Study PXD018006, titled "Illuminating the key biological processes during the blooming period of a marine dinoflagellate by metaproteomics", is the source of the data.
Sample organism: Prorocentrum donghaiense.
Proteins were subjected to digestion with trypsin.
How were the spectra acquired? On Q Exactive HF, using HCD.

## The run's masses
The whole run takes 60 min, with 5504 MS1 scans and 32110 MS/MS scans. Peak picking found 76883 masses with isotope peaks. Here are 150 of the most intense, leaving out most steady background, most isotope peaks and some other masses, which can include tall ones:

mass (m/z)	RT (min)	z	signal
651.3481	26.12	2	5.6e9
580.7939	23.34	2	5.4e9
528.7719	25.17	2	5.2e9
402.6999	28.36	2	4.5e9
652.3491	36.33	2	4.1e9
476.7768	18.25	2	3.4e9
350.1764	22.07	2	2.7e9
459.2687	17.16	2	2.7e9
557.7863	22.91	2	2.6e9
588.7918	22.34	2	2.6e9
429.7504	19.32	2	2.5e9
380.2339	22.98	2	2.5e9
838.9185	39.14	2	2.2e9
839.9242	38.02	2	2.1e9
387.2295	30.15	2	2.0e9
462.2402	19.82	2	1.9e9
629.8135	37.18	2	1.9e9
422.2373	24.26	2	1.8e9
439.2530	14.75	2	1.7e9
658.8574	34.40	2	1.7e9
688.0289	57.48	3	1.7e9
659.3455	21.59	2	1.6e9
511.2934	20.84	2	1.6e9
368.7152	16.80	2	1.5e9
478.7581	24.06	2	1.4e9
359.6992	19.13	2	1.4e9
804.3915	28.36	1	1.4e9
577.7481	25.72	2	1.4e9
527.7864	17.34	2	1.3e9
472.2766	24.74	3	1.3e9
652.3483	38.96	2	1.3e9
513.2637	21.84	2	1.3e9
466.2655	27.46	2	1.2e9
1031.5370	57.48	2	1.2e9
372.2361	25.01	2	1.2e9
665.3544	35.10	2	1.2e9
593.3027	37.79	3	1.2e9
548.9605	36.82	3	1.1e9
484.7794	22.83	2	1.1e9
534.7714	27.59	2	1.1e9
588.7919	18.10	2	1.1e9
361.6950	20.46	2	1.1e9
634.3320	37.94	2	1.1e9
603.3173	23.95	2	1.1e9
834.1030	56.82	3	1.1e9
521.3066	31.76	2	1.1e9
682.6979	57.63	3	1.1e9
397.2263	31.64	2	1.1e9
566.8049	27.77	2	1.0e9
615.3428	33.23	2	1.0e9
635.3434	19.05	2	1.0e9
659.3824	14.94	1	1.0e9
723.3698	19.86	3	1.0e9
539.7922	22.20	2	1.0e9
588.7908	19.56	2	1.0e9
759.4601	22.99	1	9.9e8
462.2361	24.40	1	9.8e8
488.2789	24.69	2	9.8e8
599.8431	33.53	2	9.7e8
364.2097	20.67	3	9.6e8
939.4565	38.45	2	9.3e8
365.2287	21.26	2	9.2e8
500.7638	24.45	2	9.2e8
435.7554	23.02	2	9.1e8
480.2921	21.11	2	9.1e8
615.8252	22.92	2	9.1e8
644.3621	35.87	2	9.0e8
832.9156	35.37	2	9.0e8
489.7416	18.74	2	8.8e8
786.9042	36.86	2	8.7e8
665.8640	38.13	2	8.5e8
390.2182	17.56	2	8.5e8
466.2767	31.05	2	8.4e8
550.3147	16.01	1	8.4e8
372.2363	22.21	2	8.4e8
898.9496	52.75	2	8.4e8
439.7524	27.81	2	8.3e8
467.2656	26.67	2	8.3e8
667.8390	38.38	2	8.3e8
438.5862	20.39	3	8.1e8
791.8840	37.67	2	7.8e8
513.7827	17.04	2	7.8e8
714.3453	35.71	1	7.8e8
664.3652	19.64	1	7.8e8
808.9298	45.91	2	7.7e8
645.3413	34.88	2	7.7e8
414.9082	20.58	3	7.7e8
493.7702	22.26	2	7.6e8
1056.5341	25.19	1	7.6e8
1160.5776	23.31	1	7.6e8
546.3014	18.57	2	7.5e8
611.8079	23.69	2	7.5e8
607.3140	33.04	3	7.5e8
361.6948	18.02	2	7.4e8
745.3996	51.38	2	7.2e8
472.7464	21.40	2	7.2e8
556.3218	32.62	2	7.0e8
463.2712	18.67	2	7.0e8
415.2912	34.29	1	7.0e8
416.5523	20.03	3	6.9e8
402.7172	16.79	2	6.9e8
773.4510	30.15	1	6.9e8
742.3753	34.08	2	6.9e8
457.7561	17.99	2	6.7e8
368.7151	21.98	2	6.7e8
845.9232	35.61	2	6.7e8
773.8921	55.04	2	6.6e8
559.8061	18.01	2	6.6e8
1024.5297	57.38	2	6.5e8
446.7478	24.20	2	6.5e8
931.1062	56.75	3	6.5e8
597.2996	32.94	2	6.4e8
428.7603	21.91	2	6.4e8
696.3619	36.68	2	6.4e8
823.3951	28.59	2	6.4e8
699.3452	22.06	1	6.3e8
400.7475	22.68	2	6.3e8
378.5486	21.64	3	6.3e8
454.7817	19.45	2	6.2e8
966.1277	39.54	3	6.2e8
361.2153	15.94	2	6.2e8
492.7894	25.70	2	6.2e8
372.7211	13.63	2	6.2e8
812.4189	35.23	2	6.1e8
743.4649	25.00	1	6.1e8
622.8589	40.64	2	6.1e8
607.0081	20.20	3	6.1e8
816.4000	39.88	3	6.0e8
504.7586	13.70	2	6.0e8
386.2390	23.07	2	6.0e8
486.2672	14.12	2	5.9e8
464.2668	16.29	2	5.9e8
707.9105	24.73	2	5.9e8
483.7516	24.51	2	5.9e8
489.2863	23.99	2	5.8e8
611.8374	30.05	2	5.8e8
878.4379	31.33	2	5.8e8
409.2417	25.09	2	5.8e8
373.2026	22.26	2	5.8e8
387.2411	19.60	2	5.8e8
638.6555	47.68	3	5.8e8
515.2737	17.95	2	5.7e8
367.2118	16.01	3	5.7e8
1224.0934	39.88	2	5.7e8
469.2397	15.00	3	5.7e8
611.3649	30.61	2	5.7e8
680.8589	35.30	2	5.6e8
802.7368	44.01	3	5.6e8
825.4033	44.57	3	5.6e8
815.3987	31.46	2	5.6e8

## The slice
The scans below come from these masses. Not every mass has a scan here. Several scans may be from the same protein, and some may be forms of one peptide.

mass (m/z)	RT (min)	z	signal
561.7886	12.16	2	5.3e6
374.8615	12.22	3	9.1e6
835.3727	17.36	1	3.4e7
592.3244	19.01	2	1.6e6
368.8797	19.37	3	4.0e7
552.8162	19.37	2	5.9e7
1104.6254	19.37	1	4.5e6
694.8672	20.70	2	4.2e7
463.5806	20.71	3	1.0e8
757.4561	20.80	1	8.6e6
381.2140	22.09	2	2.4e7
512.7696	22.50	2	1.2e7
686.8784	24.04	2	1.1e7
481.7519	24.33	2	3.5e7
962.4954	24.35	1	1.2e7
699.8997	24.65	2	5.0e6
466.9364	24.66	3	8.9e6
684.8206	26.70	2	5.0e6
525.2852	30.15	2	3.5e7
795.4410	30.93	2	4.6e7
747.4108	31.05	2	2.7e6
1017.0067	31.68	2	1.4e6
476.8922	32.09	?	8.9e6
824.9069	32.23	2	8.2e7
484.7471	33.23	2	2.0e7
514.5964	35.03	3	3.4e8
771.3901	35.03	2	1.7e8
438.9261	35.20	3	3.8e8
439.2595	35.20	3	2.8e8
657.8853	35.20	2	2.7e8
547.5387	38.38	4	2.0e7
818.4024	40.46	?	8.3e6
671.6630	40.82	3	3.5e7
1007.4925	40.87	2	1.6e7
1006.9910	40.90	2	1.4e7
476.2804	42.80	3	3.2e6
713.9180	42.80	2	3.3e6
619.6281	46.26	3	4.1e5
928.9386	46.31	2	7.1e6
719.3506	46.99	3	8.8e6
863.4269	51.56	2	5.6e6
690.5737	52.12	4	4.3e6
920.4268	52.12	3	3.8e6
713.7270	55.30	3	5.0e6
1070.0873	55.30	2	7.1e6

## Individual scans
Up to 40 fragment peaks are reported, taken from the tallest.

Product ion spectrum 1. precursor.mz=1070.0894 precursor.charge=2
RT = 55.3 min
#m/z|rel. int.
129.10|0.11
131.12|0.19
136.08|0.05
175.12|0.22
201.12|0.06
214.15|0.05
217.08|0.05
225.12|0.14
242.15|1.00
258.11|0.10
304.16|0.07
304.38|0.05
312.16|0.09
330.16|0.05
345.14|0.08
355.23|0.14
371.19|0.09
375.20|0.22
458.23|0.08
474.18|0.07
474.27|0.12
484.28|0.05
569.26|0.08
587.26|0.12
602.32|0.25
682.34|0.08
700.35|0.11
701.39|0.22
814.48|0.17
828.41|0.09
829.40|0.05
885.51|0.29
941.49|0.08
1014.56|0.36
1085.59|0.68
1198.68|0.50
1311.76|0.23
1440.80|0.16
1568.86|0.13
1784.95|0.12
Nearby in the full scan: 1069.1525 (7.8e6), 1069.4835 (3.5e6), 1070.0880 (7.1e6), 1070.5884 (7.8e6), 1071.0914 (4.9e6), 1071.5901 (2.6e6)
Top hit: LQISEQELLAEALVQVAER - 99%
Explained peaks: y1 = 175.12 | internal-IS = 201.12 | a2 = 214.15 | internal-SE = 217.08 | b2-NH3 = 225.12 | b2 = 242.15 | internal-EQ = 258.11 | y2 = 304.16 | internal-ISE-H2O = 312.16 | internal-ISE = 330.16 | internal-SEQ = 345.14 | b3 = 355.23 | internal-QEL = 371.19 | y3 = 375.20 | internal-QISE = 458.23 | internal-SEQE = 474.18 | y4 = 474.27 | internal-QELL = 484.28 | y5 = 602.32 | b6-NH3 = 682.34 | y6 = 701.39 | y7 = 814.48 | b7 = 828.41 | y8 = 885.51 | b8 = 941.49 | y9 = 1014.56 | y10 = 1085.59 | y11 = 1198.68 | y12 = 1311.76 | y13 = 1440.80 | y14 = 1568.86 | y16 = 1784.95

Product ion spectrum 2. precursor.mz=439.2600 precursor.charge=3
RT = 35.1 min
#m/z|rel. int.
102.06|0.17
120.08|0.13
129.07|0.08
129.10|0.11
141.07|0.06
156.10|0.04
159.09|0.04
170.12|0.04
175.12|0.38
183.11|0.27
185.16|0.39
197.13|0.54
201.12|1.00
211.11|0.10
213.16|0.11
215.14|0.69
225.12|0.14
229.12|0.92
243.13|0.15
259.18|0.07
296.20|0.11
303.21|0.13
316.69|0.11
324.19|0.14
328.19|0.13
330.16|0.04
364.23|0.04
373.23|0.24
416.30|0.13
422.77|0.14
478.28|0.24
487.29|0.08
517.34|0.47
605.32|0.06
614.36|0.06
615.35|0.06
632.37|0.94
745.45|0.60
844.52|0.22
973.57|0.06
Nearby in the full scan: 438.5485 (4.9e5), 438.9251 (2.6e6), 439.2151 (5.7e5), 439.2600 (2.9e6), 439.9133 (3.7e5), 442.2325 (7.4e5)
Top hit: ELVEVIDTLKR picked at isotope +1 - 99%
Explained peaks: a1 = 102.06 | y1 = 175.12 | internal-LV-CO = 185.16 | internal-VE-CO = 201.12 | internal-VE-H2O = 211.11 | internal-LV = 213.16 | a2 = 215.14 | b2-H2O = 225.12 | internal-VE = 229.12 | b2 = 243.13 | y4^2 = 259.18 | y2 = 303.21 | y5^2 = 316.69 | b3-H2O = 324.19 | internal-VEV = 328.19 | internal-IDT = 330.16 | y6-H2O^2 = 364.23 | y6^2 = 373.23 | y3 = 416.30 | y7^2 = 422.77 | y8-H2O^2 = 478.28 | y8^2 = 487.29 | y4 = 517.34 | y5-H2O = 614.36 | y5-NH3 = 615.35 | y5 = 632.37 | y6 = 745.45 | y7 = 844.52 | y8 = 973.57

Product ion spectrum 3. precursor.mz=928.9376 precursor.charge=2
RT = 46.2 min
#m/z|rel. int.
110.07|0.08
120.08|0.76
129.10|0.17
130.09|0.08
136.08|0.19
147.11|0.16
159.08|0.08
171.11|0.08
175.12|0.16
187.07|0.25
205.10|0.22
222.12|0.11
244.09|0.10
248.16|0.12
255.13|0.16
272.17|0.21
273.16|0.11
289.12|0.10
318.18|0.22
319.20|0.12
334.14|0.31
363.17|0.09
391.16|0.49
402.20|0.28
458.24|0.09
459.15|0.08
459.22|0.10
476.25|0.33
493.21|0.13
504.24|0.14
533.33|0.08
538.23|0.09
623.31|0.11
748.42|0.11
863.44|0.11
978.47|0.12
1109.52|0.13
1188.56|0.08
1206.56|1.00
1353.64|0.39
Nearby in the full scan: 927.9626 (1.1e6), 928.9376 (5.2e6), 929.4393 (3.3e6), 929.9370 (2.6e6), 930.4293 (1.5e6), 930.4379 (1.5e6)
Top hit: GEFGIFPMDDNTTLATK - 99%
Explained peaks: imm F = 120.08 | y1-H2O = 129.10 | y1-NH3 = 130.09 | y1 = 147.11 | a2 = 159.08 | internal-GI = 171.11 | b2 = 187.07 | internal-FG = 205.10 | y2 = 248.16 | internal-FGI = 318.18 | y3 = 319.20 | b3 = 334.14 | a4 = 363.17 | b4 = 391.16 | internal-PMDD = 459.15 | a5 = 476.25 | b5 = 504.24 | y5 = 533.33 | y7 = 748.42 | y8 = 863.44 | y9 = 978.47 | y11-H2O = 1188.56 | y11 = 1206.56 | y12 = 1353.64

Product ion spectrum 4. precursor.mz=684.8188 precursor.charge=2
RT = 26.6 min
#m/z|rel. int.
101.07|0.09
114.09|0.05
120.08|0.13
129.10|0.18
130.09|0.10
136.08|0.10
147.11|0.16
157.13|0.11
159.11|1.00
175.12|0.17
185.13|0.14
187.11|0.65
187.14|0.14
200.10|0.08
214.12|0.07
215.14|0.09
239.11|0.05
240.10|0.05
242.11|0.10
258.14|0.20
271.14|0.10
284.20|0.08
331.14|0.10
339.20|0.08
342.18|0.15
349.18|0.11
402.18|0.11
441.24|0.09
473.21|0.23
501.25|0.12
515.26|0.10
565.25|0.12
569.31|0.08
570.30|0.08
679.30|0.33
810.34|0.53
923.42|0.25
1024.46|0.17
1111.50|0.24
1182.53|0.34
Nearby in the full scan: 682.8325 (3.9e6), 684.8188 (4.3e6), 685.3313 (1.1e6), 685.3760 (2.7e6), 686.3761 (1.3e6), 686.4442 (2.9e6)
Top hit: SVASTLMNSESSR - 90%
Explained peaks: a2 = 159.11 | y1 = 175.12 | b2 = 187.11 | internal-TL-CO = 187.14 | internal-TL = 215.14 | b3 = 258.14 | y3 = 349.18 | y5 = 565.25 | y6 = 679.30 | y7 = 810.34 | y8 = 923.42 | y9 = 1024.46 | y10 = 1111.50 | y11 = 1182.53

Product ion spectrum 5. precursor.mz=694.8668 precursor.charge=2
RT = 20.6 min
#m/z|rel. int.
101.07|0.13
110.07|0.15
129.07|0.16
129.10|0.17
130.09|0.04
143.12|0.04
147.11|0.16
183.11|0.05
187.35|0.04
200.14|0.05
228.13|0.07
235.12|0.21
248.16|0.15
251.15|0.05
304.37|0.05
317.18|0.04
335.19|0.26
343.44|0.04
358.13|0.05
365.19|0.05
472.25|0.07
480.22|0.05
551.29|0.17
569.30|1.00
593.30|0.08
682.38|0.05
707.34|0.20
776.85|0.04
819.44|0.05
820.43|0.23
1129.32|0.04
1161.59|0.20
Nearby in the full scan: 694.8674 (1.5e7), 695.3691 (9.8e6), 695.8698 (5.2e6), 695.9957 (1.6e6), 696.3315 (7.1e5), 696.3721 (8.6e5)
Top hit: GAVDGGLHIPHSTK - 99%
Explained peaks: a2 = 101.07 | imm H = 110.07 | b2 = 129.07 | y1-H2O = 129.10 | y1-NH3 = 130.09 | y1 = 147.11 | a3 = 200.14 | b3 = 228.13 | internal-PH = 235.12 | y2 = 248.16 | internal-LH = 251.15 | y3-H2O = 317.18 | y3 = 335.19 | internal-GGLH = 365.19 | y4 = 472.25 | y5-H2O = 551.29 | y5 = 569.30 | y6 = 682.38 | b8 = 707.34 | y7 = 819.44 | b9 = 820.43 | y11 = 1161.59

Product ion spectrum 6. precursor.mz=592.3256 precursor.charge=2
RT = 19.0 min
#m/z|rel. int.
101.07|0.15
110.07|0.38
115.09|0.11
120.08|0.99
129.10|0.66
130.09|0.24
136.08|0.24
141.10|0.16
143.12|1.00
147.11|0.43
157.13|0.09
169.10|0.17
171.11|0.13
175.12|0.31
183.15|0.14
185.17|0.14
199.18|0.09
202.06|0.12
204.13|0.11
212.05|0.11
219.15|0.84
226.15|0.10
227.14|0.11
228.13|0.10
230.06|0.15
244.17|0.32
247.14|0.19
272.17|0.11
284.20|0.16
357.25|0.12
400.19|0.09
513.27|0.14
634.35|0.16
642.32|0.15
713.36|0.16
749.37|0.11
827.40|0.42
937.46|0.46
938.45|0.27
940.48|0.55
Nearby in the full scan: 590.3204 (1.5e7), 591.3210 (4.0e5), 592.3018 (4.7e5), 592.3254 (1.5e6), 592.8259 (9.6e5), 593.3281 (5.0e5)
Top hit: [+43.0058]-AGAKAAEANLPK - 50%; alternatively another sequence or form - 50%
Explained peaks: y1-H2O = 129.10 | y1-NH3 = 130.09 | y1 = 147.11 | y2-H2O = 226.15 | y2-NH3 = 227.14 | y2 = 244.17 | y3 = 357.25 | b6 = 513.27 | b7 = 642.32 | b8 = 713.36 | b9 = 827.40 | b10 = 940.48

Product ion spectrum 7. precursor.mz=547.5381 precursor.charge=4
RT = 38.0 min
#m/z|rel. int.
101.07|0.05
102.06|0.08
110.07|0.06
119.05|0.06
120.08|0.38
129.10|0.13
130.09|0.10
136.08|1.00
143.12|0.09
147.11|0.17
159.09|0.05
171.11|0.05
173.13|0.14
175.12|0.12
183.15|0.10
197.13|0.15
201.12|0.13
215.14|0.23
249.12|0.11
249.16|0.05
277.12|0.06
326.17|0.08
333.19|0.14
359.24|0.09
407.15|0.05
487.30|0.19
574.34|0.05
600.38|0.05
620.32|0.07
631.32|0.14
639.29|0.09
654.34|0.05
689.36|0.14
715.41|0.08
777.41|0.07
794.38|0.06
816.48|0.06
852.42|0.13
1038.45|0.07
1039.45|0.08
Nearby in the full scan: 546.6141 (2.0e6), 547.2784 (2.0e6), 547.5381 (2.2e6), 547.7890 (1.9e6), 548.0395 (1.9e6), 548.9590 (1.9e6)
Top hit: no confident match

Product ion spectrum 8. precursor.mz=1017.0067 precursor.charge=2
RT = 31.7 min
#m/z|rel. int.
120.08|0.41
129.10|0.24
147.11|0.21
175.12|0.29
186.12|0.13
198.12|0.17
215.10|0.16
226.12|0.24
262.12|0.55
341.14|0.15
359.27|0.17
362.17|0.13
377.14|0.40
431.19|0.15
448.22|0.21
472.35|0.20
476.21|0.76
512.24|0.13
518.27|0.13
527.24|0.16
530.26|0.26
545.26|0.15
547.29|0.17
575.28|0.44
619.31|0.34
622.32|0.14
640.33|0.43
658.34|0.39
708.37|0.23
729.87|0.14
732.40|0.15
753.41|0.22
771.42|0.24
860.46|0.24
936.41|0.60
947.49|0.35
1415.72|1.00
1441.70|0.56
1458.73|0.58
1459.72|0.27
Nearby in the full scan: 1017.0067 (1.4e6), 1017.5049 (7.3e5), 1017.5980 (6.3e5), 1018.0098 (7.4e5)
Top hit: VDFNVPQDK[+43.0058]SGAITNTQR - 90%
Explained peaks: imm F = 120.08 | y1 = 175.12 | b2 = 215.10 | internal-PQD = 341.14 | b3 = 362.17 | internal-DFN = 377.14 | internal-DK[+43.0058]SG = 431.19 | a4 = 448.22 | b4 = 476.21 | internal-PQDK[+43.0058] = 512.24 | y4 = 518.27 | a5 = 547.29 | b5 = 575.28 | y5 = 619.31 | y13^2 = 729.87 | y6 = 732.40 | y8 = 860.46 | y9 = 947.49 | y13-NH3 = 1441.70 | y13 = 1458.73

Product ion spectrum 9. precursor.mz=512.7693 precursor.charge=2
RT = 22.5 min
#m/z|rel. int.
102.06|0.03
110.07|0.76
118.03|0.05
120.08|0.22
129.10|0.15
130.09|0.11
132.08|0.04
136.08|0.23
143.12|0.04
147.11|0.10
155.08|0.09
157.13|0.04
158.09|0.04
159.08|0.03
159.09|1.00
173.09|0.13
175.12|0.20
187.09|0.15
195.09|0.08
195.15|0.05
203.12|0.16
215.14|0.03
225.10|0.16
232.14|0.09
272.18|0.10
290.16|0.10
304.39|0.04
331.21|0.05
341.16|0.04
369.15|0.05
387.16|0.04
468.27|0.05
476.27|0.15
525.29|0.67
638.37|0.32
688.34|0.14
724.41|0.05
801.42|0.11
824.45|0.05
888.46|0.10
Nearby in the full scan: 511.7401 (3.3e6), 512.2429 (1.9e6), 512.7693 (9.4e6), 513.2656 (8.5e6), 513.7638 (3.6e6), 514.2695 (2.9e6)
Top hit: EAWIGHVGR - 99%
Explained peaks: a1 = 102.06 | imm H = 110.07 | y1-NH3 = 158.09 | imm W = 159.09 | a2 = 173.09 | y1 = 175.12 | internal-GH = 195.09 | y2 = 232.14 | y3 = 331.21 | b3-H2O = 369.15 | b3 = 387.16 | y4 = 468.27 | y5 = 525.29 | y6 = 638.37 | y7 = 824.45

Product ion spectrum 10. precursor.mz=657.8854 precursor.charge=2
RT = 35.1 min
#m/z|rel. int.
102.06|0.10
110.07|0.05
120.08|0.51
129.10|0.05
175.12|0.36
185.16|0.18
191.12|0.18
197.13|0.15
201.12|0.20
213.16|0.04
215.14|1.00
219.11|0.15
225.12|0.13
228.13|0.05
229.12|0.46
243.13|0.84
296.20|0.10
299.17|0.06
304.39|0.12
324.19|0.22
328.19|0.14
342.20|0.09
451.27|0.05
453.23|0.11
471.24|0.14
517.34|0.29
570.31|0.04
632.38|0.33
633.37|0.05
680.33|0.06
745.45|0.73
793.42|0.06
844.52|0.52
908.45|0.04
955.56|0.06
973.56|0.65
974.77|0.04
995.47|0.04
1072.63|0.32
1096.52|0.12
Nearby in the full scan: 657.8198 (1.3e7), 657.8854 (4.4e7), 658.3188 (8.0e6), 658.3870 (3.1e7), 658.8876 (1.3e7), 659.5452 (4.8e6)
Top hit: ELVEVIDTLKR - 99%
Explained peaks: a1 = 102.06 | y1 = 175.12 | internal-LV-CO = 185.16 | internal-VE-CO = 201.12 | internal-LV = 213.16 | a2 = 215.14 | b2-H2O = 225.12 | internal-VE = 229.12 | b2 = 243.13 | b3-H2O = 324.19 | internal-VEV = 328.19 | b3 = 342.20 | b4-H2O = 453.23 | b4 = 471.24 | y4 = 517.34 | b5 = 570.31 | y5 = 632.38 | y6 = 745.45 | y7 = 844.52 | y8-H2O = 955.56 | y8 = 973.56 | y9 = 1072.63

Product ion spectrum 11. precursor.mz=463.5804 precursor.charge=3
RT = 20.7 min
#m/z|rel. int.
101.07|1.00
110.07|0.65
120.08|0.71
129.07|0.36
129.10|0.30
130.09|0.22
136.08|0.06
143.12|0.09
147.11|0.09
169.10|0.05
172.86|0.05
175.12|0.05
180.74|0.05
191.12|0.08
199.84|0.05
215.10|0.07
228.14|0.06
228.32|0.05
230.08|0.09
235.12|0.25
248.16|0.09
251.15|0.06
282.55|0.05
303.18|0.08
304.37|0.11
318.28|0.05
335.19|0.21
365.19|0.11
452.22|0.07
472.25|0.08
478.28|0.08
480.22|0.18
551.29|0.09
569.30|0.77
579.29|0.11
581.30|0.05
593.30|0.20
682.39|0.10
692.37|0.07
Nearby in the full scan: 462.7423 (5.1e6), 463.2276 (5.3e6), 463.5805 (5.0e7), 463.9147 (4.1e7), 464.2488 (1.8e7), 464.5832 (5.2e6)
The same neutral mass as scan 5, in a different charge state and at about the same time. The peaks in common include scan 5's b2, b3, y1, y2, y3, y4, y5 and y6.
Top hit: GAVDGGLHIPHSTK - 99%
Explained peaks: a2 = 101.07 | imm H = 110.07 | b2 = 129.07 | y1-H2O = 129.10 | y1-NH3 = 130.09 | y1 = 147.11 | internal-VD = 215.10 | b3 = 228.14 | internal-DGG = 230.08 | internal-PH = 235.12 | y2 = 248.16 | internal-LH = 251.15 | y3 = 335.19 | internal-GGLH = 365.19 | y4 = 472.25 | y5-H2O = 551.29 | y5 = 569.30 | y11^2 = 581.30 | y6 = 682.39

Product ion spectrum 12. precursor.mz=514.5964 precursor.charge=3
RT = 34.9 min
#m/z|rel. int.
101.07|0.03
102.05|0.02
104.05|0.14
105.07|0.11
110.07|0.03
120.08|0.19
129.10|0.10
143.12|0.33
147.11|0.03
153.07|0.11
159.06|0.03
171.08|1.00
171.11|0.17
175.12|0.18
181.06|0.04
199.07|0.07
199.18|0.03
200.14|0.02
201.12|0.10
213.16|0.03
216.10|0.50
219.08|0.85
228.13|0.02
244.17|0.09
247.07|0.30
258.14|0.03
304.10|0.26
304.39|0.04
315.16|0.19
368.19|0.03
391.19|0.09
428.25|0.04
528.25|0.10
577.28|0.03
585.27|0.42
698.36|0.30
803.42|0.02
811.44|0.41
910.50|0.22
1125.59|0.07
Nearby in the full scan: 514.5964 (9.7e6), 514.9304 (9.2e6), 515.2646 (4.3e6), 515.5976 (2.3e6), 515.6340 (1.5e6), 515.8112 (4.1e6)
Top hit: DMGISQVLIGHSER - 99%
Explained peaks: imm Q = 101.07 | imm E = 102.05 | imm M = 104.05 | imm H = 110.07 | internal-GI-CO = 143.12 | internal-GI = 171.11 | y1 = 175.12 | internal-QV-CO = 200.14 | internal-IS = 201.12 | internal-VL = 213.16 | internal-SQ = 216.10 | a2 = 219.08 | internal-QV = 228.13 | b2 = 247.07 | internal-GIS = 258.14 | b3 = 304.10 | internal-SQV = 315.16 | y3 = 391.19 | internal-ISQV = 428.25 | y4 = 528.25 | y5 = 585.27 | y6 = 698.36 | y7 = 811.44 | y8 = 910.50 | y10 = 1125.59

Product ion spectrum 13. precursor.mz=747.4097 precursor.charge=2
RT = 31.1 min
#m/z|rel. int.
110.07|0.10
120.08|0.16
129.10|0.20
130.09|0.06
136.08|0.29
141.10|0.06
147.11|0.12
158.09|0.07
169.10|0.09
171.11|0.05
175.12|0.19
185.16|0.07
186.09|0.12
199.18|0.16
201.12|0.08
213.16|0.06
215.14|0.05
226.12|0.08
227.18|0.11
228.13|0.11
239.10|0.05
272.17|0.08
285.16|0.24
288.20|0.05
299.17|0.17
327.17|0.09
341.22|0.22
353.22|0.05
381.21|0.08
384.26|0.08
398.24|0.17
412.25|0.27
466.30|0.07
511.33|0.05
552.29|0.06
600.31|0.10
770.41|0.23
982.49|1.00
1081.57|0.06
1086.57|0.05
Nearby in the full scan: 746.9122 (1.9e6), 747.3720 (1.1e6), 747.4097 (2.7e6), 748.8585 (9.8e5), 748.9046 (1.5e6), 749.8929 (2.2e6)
Top hit: LLNAVPDAVPQAER picked at isotope +1 - 99%
Explained peaks: y1-NH3 = 158.09 | internal-AV = 171.11 | y1 = 175.12 | internal-NA = 186.09 | a2 = 199.18 | internal-PQ = 226.12 | b2 = 227.18 | internal-LN = 228.13 | internal-NAV = 285.16 | internal-LNA = 299.17 | b3 = 341.22 | a4 = 384.26 | internal-LNAV = 398.24 | b4 = 412.25 | b5 = 511.33 | y5 = 600.31 | y7 = 770.41 | y9 = 982.49 | y10 = 1081.57

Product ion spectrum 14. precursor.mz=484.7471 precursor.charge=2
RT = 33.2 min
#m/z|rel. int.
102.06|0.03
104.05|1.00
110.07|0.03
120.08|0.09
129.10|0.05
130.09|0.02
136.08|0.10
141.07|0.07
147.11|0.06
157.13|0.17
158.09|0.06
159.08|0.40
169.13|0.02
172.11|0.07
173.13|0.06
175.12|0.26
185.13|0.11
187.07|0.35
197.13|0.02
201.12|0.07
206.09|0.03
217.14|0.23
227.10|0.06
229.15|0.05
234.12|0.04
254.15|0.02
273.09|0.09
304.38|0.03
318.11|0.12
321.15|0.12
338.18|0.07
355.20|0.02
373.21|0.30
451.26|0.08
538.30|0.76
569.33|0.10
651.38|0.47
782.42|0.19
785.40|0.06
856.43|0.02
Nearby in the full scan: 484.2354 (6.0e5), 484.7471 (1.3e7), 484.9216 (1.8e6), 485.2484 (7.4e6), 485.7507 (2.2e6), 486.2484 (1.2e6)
Top hit: DAMISLYR - 99%
Explained peaks: imm M = 104.05 | imm Y = 136.08 | y1-NH3 = 158.09 | a2 = 159.08 | internal-IS-CO = 173.13 | y1 = 175.12 | b2 = 187.07 | internal-IS = 201.12 | b3 = 318.11 | y2-NH3 = 321.15 | y2 = 338.18 | y3 = 451.26 | y4 = 538.30 | y5 = 651.38 | y6 = 782.42

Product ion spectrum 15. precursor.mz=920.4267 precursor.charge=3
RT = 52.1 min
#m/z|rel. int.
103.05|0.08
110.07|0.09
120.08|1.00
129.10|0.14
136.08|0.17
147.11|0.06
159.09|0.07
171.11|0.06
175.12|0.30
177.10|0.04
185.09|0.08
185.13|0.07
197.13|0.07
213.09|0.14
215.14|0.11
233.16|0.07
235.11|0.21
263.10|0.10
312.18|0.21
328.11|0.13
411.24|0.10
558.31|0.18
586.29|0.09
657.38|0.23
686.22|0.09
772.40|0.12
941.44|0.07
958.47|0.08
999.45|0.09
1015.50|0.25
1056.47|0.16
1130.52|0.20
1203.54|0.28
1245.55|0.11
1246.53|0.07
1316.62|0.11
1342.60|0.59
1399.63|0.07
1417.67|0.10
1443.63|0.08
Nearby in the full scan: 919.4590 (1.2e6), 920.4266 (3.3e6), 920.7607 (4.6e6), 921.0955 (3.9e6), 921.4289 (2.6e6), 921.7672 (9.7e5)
Top hit: NFFED[+14.0157]KGFGFITPDDGGEDVFVHR - 35%; alternatively NFFE[+14.0157]DKGFGFITPDDGGEDVFVHR - 30%; alternatively NFFEDK[+14.0157]GFGFITPDDGGEDVFVHR - 20%; alternatively another sequence or form - 15%
Explained peaks, assuming the first: imm H = 110.07 | imm F = 120.08 | y1 = 175.12 | internal-PD-CO = 185.09 | internal-IT-H2O = 197.13 | internal-PD = 213.09 | internal-IT = 215.14 | y2 = 312.18 | internal-PDD = 328.11 | y3 = 411.24 | y4 = 558.31 | y5 = 657.38 | y6 = 772.40 | y8-NH3 = 941.44 | y8 = 958.47 | b8 = 999.45 | y9 = 1015.50 | b9 = 1056.47 | y10 = 1130.52 | b10 = 1203.54 | y11 = 1245.55 | b11 = 1316.62 | y12 = 1342.60 | b12 = 1417.67

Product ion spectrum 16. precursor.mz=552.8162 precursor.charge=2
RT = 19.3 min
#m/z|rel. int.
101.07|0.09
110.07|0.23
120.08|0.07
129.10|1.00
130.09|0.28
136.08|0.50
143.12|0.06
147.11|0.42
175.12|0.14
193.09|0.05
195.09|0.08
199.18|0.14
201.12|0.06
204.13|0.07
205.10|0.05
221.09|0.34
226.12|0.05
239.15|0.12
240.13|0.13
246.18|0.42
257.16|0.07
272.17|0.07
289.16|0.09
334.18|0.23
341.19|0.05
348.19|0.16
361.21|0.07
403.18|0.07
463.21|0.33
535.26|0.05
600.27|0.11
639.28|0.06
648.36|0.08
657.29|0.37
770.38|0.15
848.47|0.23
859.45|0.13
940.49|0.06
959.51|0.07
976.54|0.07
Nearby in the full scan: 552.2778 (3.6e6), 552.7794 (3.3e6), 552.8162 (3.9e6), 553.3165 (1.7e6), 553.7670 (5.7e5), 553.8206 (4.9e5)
Top hit: KQSLSSLDVK - 99%
Explained peaks: imm Q = 101.07 | y1-H2O = 129.10 | y1-NH3 = 130.09 | y1 = 147.11 | b2-H2O = 239.15 | b2-NH3 = 240.13 | y2 = 246.18 | b2 = 257.16 | y3 = 361.21 | internal-SSLD = 403.18 | y6 = 648.36 | y8 = 848.47 | b8 = 859.45 | y9-NH3 = 959.51 | y9 = 976.54

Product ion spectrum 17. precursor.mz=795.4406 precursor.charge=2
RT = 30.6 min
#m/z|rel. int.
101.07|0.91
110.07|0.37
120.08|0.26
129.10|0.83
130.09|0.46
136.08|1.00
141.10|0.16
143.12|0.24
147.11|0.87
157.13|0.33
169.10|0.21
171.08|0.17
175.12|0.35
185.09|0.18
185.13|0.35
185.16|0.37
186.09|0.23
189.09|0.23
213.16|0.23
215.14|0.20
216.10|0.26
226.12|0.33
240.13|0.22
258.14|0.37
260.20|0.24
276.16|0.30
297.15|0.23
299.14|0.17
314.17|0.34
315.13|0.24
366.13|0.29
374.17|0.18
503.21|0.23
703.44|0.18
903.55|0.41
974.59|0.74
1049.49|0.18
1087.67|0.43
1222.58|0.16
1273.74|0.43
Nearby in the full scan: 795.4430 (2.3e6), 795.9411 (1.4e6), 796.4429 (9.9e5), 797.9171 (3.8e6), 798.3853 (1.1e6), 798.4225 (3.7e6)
Top hit: no confident match

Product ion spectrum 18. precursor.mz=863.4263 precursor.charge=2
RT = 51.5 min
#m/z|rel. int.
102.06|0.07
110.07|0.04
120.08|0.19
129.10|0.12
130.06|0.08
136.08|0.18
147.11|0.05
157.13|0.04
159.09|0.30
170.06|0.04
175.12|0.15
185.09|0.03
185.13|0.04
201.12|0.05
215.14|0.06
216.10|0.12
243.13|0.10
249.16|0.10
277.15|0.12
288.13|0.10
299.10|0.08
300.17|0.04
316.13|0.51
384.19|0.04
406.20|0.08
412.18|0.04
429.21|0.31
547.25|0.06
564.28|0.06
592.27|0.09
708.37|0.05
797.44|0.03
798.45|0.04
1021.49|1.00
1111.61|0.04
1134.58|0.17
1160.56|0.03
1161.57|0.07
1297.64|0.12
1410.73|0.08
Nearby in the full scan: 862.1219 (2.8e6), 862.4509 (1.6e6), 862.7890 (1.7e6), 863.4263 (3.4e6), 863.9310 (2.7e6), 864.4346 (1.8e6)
Top hit: WELYIPSELAYGER - 90%
Explained peaks: imm E = 102.06 | imm Y = 136.08 | internal-LA-CO = 157.13 | imm W = 159.09 | y1 = 175.12 | internal-PS = 185.09 | internal-LA = 185.13 | internal-EL-CO = 215.14 | internal-EL = 243.13 | internal-LY-CO = 249.16 | internal-LY = 277.15 | a2 = 288.13 | b2 = 316.13 | internal-ELY = 406.20 | b3 = 429.21 | a4 = 564.28 | b4 = 592.27 | y6 = 708.37 | y9 = 1021.49 | y10 = 1134.58 | y11 = 1297.64 | y12 = 1410.73

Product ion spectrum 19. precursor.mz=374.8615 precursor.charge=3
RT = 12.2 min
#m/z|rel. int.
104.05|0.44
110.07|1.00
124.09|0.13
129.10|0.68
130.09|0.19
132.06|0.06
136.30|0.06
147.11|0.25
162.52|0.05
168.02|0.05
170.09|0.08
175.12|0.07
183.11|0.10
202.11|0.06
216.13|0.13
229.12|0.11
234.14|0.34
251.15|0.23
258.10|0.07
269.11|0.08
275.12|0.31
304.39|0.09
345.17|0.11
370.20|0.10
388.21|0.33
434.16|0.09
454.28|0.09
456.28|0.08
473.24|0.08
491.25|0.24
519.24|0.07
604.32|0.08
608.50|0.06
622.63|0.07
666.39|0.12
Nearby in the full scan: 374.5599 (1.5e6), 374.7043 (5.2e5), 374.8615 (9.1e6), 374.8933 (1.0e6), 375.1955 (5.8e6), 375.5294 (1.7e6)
Top hit: LHHMIEQSK - 99%
Explained peaks: imm M = 104.05 | imm H = 110.07 | y1-H2O = 129.10 | y1-NH3 = 130.09 | y1 = 147.11 | y2-H2O = 216.13 | y2 = 234.14 | b2 = 251.15 | internal-HM = 269.11 | internal-HH = 275.12 | y3-NH3 = 345.17 | b3-H2O = 370.20 | b3 = 388.21 | y4-H2O = 473.24 | y4 = 491.25 | b4 = 519.24 | y5 = 604.32

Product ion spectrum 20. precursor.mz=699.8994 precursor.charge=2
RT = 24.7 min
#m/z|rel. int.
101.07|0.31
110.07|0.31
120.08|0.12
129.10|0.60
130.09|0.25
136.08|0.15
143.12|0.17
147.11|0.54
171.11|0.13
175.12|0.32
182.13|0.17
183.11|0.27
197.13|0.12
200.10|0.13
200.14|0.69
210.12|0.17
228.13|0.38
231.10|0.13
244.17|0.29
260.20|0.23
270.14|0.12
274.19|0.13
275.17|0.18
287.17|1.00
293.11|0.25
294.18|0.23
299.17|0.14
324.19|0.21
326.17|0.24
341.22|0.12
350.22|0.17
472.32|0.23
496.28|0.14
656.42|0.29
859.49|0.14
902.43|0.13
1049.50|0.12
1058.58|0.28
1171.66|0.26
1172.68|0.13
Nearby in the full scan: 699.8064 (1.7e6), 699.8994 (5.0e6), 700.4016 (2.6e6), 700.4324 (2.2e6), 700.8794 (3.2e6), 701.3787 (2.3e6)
Top hit: QVLAQNLKDEIK - 85%; alternatively another sequence or form - 15%
Explained peaks: a1 = 101.07 | y1-H2O = 129.10 | y1-NH3 = 130.09 | y1 = 147.11 | a2 = 200.14 | b2-H2O = 210.12 | b2 = 228.13 | y2 = 260.20 | b3-NH3 = 324.19 | b3 = 341.22 | y7 = 859.49 | y9 = 1058.58 | y10 = 1171.66

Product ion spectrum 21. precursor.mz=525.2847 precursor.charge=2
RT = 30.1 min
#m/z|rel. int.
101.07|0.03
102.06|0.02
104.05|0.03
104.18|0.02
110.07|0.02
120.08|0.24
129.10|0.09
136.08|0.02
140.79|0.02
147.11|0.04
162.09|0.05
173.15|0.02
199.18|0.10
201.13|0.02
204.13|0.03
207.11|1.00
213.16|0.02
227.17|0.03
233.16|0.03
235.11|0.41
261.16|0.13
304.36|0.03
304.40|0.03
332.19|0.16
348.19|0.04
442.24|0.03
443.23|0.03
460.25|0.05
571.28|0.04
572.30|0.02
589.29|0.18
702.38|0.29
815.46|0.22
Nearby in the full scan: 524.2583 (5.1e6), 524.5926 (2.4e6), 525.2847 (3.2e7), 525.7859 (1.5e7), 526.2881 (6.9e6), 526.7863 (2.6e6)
Top hit: SFLLEQAGGK - 99%
Explained peaks: imm Q = 101.07 | imm E = 102.06 | imm F = 120.08 | y1-H2O = 129.10 | y1 = 147.11 | internal-LL-CO = 199.18 | y2 = 204.13 | a2 = 207.11 | internal-LL = 227.17 | b2 = 235.11 | y3 = 261.16 | y4 = 332.19 | b3 = 348.19 | y5-NH3 = 443.23 | y5 = 460.25 | y6-H2O = 571.28 | b5-H2O = 572.30 | y6 = 589.29 | y7 = 702.38 | y8 = 815.46

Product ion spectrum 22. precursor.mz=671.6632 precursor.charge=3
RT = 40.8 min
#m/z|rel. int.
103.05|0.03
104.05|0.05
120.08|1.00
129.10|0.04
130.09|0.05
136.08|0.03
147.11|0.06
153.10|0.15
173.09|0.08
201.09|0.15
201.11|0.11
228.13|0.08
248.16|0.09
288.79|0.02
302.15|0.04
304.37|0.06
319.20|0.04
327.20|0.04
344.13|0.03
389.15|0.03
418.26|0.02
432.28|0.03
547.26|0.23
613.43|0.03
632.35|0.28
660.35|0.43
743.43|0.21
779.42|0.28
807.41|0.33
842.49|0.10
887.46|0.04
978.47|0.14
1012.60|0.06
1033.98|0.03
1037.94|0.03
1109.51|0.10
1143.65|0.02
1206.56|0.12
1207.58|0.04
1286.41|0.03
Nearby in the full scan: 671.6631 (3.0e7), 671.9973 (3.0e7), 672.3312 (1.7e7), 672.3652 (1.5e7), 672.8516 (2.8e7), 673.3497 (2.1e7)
Against scan 3, this peptide measures about 156.11 Da heavier. Recurring here: scan 3's y1, y2, y3, y9 and y11. Moved by the same mass: scan 3's b4 to 547.26 (b5 here), b5 to 660.35 (b6 here).
Top hit: RGEFGIFPMDDNTTLATK - 99%
Explained peaks: imm M = 104.05 | imm F = 120.08 | y1-H2O = 129.10 | y1-NH3 = 130.09 | y1 = 147.11 | internal-AT = 173.09 | y2 = 248.16 | y3 = 319.20 | internal-PMD = 344.13 | y4 = 432.28 | b5 = 547.26 | a6 = 632.35 | b6 = 660.35 | a7 = 779.42 | b7 = 807.41 | y9 = 978.47 | y10 = 1109.51 | y11 = 1206.56

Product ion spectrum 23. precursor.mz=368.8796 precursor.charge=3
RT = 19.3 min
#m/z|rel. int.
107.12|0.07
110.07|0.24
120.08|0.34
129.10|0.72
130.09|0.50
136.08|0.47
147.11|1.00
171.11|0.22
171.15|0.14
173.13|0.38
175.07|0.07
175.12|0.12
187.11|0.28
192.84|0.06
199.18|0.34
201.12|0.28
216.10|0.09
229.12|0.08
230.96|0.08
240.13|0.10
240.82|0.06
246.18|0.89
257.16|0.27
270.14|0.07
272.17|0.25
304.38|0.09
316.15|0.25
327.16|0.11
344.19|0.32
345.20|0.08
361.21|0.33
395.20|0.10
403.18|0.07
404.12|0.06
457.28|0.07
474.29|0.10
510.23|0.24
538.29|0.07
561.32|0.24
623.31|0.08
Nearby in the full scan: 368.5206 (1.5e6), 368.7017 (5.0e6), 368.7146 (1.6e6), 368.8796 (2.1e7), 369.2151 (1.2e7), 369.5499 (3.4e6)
The same neutral mass as scan 16, in a different charge state and at about the same time. Shared peaks include that scan's b2, y1, y2 and y3.
Top hit: KQSLSSLDVK - 99%
Explained peaks: b2-H2O^2 = 120.08 | y1-H2O = 129.10 | y1-NH3 = 130.09 | y1 = 147.11 | internal-SL-CO = 173.13 | internal-SS = 175.07 | internal-SL = 201.12 | internal-QS = 216.10 | internal-LD = 229.12 | b2-NH3 = 240.13 | y2 = 246.18 | b2 = 257.16 | internal-SLD = 316.15 | b3-NH3 = 327.16 | b3 = 344.19 | y3 = 361.21 | b4 = 457.28 | y4 = 474.29 | y5 = 561.32

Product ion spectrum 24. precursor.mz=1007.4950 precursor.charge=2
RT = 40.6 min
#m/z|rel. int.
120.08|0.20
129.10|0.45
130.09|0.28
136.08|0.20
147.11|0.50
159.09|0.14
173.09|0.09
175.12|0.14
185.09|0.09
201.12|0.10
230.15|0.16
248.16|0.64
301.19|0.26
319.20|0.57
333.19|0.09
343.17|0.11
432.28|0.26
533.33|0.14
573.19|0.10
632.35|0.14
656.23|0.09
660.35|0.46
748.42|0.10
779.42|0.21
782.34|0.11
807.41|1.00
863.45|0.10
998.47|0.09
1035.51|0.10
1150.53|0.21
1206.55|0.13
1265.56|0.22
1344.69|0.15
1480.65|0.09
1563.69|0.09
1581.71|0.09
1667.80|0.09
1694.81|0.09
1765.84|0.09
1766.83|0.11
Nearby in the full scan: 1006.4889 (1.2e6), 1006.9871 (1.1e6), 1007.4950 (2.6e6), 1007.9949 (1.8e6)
Top hit: RGEFGIFPMDDNTTLATK picked at isotope +1 - 99%
Explained peaks: imm F = 120.08 | y1-H2O = 129.10 | y1-NH3 = 130.09 | y1 = 147.11 | internal-AT = 173.09 | y2-H2O = 230.15 | y2 = 248.16 | y3-H2O = 301.19 | y3 = 319.20 | b3 = 343.17 | y4 = 432.28 | y5 = 533.33 | internal-PMDDN = 573.19 | a6 = 632.35 | b6 = 660.35 | y7 = 748.42 | a7 = 779.42 | b14-H2O^2 = 782.34 | b7 = 807.41 | y8 = 863.45 | precursor-NH3^2 = 998.47 | b9 = 1035.51 | b10 = 1150.53 | y11 = 1206.55 | b11 = 1265.56 | b13 = 1480.65 | b14-H2O = 1563.69 | b14 = 1581.71 | b16 = 1765.84 | b16 M+1 = 1766.83

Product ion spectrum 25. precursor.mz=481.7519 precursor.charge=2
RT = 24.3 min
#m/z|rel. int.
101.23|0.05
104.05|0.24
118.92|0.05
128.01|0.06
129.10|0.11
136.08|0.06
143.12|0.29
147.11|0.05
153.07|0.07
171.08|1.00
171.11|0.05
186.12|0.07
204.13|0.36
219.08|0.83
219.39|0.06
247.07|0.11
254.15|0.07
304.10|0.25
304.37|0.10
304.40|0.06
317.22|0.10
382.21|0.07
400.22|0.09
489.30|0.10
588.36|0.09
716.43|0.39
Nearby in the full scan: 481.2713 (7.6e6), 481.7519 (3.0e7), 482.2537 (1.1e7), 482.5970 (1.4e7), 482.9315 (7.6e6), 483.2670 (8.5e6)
Top hit: DMGAVTAIGK - 99%
Explained peaks: imm M = 104.05 | y1-H2O = 129.10 | internal-AV-CO = 143.12 | y1 = 147.11 | internal-AV = 171.11 | y2-H2O = 186.12 | y2 = 204.13 | a2 = 219.08 | b2 = 247.07 | b3 = 304.10 | y3 = 317.22 | y5 = 489.30 | y6 = 588.36 | y8 = 716.43

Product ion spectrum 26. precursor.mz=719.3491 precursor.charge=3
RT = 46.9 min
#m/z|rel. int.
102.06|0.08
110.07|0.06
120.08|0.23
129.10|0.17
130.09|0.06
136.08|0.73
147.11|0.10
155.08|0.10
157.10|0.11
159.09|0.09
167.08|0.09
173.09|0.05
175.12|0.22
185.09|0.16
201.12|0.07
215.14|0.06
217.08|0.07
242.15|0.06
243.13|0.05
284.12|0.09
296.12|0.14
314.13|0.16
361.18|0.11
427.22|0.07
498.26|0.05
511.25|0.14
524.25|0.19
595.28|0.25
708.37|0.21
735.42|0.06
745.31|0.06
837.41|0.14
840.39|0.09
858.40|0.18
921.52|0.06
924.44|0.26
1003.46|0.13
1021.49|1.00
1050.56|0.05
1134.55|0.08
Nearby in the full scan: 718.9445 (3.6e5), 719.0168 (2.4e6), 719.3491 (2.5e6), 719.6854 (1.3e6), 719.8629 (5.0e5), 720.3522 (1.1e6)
Top hit: EGDKWELYIPSELAYGER picked at isotope +1 - 99%
Explained peaks: a1 = 102.06 | imm Y = 136.08 | internal-PS-CO = 157.10 | imm W = 159.09 | internal-PS-H2O = 167.08 | y1 = 175.12 | internal-PS = 185.09 | internal-EL-CO = 215.14 | internal-SE = 217.08 | internal-EL = 243.13 | internal-PSE-H2O = 296.12 | internal-PSE = 314.13 | y3 = 361.18 | internal-IPSE = 427.22 | internal-PSELA = 498.26 | y9^2 = 511.25 | y4 = 524.25 | y5 = 595.28 | y6 = 708.37 | b6 = 745.31 | y7 = 837.41 | b7-H2O = 840.39 | b7 = 858.40 | y8 = 924.44 | y9 = 1021.49 | b9 = 1134.55

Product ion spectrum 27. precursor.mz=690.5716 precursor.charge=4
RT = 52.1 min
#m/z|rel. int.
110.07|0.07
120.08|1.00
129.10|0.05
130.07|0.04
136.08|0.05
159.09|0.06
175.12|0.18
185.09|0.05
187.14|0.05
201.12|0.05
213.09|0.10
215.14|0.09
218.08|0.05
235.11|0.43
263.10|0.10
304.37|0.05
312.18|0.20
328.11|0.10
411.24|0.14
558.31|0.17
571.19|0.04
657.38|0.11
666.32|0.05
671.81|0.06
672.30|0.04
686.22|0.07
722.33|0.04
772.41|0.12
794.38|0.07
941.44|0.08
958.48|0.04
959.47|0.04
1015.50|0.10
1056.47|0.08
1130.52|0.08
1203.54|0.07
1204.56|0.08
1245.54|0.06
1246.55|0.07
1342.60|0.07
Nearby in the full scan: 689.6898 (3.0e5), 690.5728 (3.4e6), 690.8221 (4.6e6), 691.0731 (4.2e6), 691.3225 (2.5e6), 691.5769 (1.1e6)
Top hit: NFFED[+14.0157]KGFGFITPDDGGEDVFVHR - 35%; alternatively NFFE[+14.0157]DKGFGFITPDDGGEDVFVHR - 30%; alternatively NFFEDK[+14.0157]GFGFITPDDGGEDVFVHR - 20%; alternatively another sequence or form - 15%
Explained peaks, assuming the first: imm H = 110.07 | imm F = 120.08 | y1 = 175.12 | internal-PD-CO = 185.09 | internal-IT-CO = 187.14 | internal-PD = 213.09 | internal-IT = 215.14 | y2 = 312.18 | internal-PDD = 328.11 | y3 = 411.24 | y4 = 558.31 | y5 = 657.38 | y12^2 = 671.81 | y13^2 = 722.33 | y6 = 772.41 | y8-NH3 = 941.44 | y8 = 958.48 | y8 M+1 = 959.47 | y9 = 1015.50 | b9 = 1056.47 | y10 = 1130.52 | b10 = 1203.54 | y11 = 1245.54 | y11 M+1 = 1246.55 | y12 = 1342.60

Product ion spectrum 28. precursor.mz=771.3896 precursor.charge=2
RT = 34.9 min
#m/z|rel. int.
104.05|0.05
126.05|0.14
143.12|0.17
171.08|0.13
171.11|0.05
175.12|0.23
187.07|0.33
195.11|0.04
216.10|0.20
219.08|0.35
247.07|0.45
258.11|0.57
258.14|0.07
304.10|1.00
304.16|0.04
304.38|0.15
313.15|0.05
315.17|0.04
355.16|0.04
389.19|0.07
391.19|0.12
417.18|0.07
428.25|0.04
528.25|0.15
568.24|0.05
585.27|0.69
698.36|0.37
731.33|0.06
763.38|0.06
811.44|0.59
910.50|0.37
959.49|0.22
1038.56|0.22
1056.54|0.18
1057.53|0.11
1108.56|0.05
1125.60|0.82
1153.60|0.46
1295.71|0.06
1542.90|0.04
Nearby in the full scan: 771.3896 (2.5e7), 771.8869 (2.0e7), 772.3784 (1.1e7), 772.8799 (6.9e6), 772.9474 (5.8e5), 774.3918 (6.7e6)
The same neutral mass as scan 12, at another charge and at about the same time. Recurring here: scan 12's y1, y3, y4, y5, y6, y7, y8 and y10.
Top hit: DMGISQVLIGHSER - 99%
Explained peaks: imm M = 104.05 | internal-GI-CO = 143.12 | internal-GI = 171.11 | y1 = 175.12 | internal-SQ = 216.10 | a2 = 219.08 | b2 = 247.07 | b3 = 304.10 | y2 = 304.16 | internal-SQV = 315.17 | a4 = 389.19 | y3 = 391.19 | b4 = 417.18 | internal-ISQV = 428.25 | y4 = 528.25 | y5-NH3 = 568.24 | y5 = 585.27 | y6 = 698.36 | b7 = 731.33 | y7 = 811.44 | y8 = 910.50 | y9 = 1038.56 | y10-NH3 = 1108.56 | y10 = 1125.60 | y12 = 1295.71

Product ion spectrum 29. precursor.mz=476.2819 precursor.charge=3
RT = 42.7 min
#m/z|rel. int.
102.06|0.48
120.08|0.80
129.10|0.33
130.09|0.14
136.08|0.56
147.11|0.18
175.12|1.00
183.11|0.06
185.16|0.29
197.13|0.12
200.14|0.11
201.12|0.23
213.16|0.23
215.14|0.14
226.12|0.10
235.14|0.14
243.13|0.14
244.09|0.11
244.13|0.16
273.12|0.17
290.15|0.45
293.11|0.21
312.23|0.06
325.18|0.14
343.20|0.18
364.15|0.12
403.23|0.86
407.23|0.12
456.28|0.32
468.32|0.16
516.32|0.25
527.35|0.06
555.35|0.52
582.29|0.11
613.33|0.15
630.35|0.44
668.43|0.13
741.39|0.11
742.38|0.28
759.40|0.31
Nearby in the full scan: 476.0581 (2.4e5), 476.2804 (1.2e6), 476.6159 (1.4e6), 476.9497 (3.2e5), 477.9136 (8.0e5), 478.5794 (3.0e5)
Top hit: DKVLVIENLIDR - 99%
Explained peaks: imm E = 102.06 | y1 = 175.12 | internal-VL-CO = 185.16 | internal-VL = 213.16 | internal-IE-CO = 215.14 | b2-H2O = 226.12 | internal-IE = 243.13 | internal-EN = 244.09 | b2 = 244.13 | y2-NH3 = 273.12 | y2 = 290.15 | internal-VLV = 312.23 | b3-H2O = 325.18 | b3 = 343.20 | y3 = 403.23 | b4 = 456.28 | y4 = 516.32 | a5 = 527.35 | b5 = 555.35 | y5-NH3 = 613.33 | y5 = 630.35 | b6 = 668.43 | y6-H2O = 741.39 | y6-NH3 = 742.38 | y6 = 759.40

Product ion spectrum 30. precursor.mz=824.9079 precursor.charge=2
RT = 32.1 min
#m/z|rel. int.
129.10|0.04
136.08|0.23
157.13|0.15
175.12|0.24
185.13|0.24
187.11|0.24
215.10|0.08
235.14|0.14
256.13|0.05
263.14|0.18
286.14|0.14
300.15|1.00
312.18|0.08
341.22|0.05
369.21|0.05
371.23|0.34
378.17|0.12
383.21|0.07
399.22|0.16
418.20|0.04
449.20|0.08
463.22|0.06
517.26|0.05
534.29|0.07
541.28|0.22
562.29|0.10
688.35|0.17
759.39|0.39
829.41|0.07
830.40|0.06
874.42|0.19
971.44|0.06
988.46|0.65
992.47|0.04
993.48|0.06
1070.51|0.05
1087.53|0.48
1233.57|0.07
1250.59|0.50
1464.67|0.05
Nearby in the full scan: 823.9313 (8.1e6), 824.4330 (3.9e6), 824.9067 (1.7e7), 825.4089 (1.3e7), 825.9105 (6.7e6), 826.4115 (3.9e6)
Top hit: unidentified

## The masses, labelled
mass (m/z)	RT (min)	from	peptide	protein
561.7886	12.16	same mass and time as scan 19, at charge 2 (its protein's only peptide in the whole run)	LHHMIEQSK	Coatomer subunit delta (A0ABN9S0V0) (rests on one peptide)
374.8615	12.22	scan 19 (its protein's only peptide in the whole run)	LHHMIEQSK	Coatomer subunit delta (A0ABN9S0V0) (rests on one peptide)
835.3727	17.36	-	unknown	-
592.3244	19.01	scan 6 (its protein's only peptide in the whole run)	[+43.0058]-AGAKAAEANLPK (uncertain)	HEAT repeat-containing protein 1 (A0ABN9QPJ9), if the peptide is right (rests on one peptide)
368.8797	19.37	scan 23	KQSLSSLDVK	Phosphoglycerate kinase (A0ABN9RH77)
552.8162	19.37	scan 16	KQSLSSLDVK	Phosphoglycerate kinase (A0ABN9RH77)
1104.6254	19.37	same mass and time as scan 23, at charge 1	KQSLSSLDVK	Phosphoglycerate kinase (A0ABN9RH77)
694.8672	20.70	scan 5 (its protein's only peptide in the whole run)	GAVDGGLHIPHSTK	Large ribosomal subunit protein uL18 C-terminal eukaryotes domain-containing protein (A0ABN9T316) (rests on one peptide)
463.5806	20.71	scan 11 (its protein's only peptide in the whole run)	GAVDGGLHIPHSTK	Large ribosomal subunit protein uL18 C-terminal eukaryotes domain-containing protein (A0ABN9T316) (rests on one peptide)
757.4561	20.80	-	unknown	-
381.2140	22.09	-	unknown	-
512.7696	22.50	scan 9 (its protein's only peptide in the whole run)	EAWIGHVGR	PH domain-containing protein (A0ABN9X386) (rests on one peptide)
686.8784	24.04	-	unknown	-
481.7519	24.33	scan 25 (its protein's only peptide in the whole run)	DMGAVTAIGK	Uncharacterized protein (A0ABN9UTB3) (rests on one peptide)
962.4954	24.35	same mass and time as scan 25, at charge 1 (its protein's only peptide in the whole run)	DMGAVTAIGK	Uncharacterized protein (A0ABN9UTB3) (rests on one peptide)
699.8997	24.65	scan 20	QVLAQNLKDEIK	Uncharacterized protein (A0ABN9T1S1)
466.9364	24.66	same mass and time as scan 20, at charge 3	QVLAQNLKDEIK	Uncharacterized protein (A0ABN9T1S1)
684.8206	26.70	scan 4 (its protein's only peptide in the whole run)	SVASTLMNSESSR	Kinesin-like protein (A0ABN9SC91) (rests on one peptide)
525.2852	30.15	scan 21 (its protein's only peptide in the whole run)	SFLLEQAGGK	D-fructose-1,6-bisphosphate 1-phosphohydrolase (A0ABN9QVU0) (rests on one peptide)
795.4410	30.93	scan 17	unknown	-
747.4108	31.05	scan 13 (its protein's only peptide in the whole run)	LLNAVPDAVPQAER picked at isotope +1	RZ-type domain-containing protein (A0ABN9Q6G1) (rests on one peptide)
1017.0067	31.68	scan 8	VDFNVPQDK[+43.0058]SGAITNTQR	Phosphoglycerate kinase (A0ABN9RH77)
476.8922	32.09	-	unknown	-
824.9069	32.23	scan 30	unknown	-
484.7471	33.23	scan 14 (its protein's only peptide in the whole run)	DAMISLYR	Protein-tyrosine sulfotransferase (A0ABN9SA66) (rests on one peptide)
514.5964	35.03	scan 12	DMGISQVLIGHSER	Triosephosphate isomerase (A0ABN9Q7H6)
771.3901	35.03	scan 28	DMGISQVLIGHSER	Triosephosphate isomerase (A0ABN9Q7H6)
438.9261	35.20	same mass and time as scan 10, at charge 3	ELVEVIDTLKR	Uncharacterized protein (A0ABN9T1S1)
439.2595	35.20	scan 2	ELVEVIDTLKR picked at isotope +1	Uncharacterized protein (A0ABN9T1S1)
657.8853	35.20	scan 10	ELVEVIDTLKR	Uncharacterized protein (A0ABN9T1S1)
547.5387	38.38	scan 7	unknown	-
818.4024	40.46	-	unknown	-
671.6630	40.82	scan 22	RGEFGIFPMDDNTTLATK	Triosephosphate isomerase (A0ABN9Q7H6)
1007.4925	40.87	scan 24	RGEFGIFPMDDNTTLATK picked at isotope +1	Triosephosphate isomerase (A0ABN9Q7H6)
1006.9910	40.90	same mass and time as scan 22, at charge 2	RGEFGIFPMDDNTTLATK	Triosephosphate isomerase (A0ABN9Q7H6)
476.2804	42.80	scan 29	DKVLVIENLIDR	Phosphoglycerate kinase (A0ABN9RH77)
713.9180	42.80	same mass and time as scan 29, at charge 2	DKVLVIENLIDR	Phosphoglycerate kinase (A0ABN9RH77)
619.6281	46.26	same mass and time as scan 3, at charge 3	GEFGIFPMDDNTTLATK	Triosephosphate isomerase (A0ABN9Q7H6)
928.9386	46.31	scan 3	GEFGIFPMDDNTTLATK	Triosephosphate isomerase (A0ABN9Q7H6)
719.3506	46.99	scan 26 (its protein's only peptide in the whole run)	EGDKWELYIPSELAYGER picked at isotope +1	peptidylprolyl isomerase (A0ABN9WI33) (rests on one peptide)
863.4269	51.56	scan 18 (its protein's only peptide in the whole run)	WELYIPSELAYGER	peptidylprolyl isomerase (A0ABN9WI33) (rests on one peptide)
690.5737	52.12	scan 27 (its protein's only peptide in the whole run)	NFFED[+14.0157]KGFGFITPDDGGEDVFVHR (site uncertain)	CSD domain-containing protein (A0ABN9VIT5) (rests on one peptide)
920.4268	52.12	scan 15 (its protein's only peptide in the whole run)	NFFED[+14.0157]KGFGFITPDDGGEDVFVHR (site uncertain)	CSD domain-containing protein (A0ABN9VIT5) (rests on one peptide)
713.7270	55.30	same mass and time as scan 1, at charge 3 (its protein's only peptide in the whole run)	LQISEQELLAEALVQVAER	SET domain-containing protein (A0ABN9T911) (rests on one peptide)
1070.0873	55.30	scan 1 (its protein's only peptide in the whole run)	LQISEQELLAEALVQVAER	SET domain-containing protein (A0ABN9T911) (rests on one peptide)

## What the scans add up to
- Scans 2, 10 and 20: 2 peptides of Uncharacterized protein (PCOR1329_LOCUS34591, A0ABN9T1S1, Prorocentrum cordatum). These scans cover residues 128-138 and 255-266 of its 340 residues.
- Scans 3, 12, 22, 24 and 28: 3 peptides of Triosephosphate isomerase (PCOR1329_LOCUS8507, A0ABN9Q7H6, Prorocentrum cordatum). These scans cover residues 519-550 of its 695 residues.
- Scans 8, 16, 23 and 29: 3 peptides of Phosphoglycerate kinase (PCOR1329_LOCUS20722, A0ABN9RH77, Prorocentrum cordatum). These scans cover residues 7-16, 24-41 and 223-234 of its 422 residues.
- Scans 18 and 26: 2 peptides of peptidylprolyl isomerase (PCOR1329_LOCUS66596, A0ABN9WI33, Prorocentrum cordatum). These scans cover residues 152-169 of its 192 residues.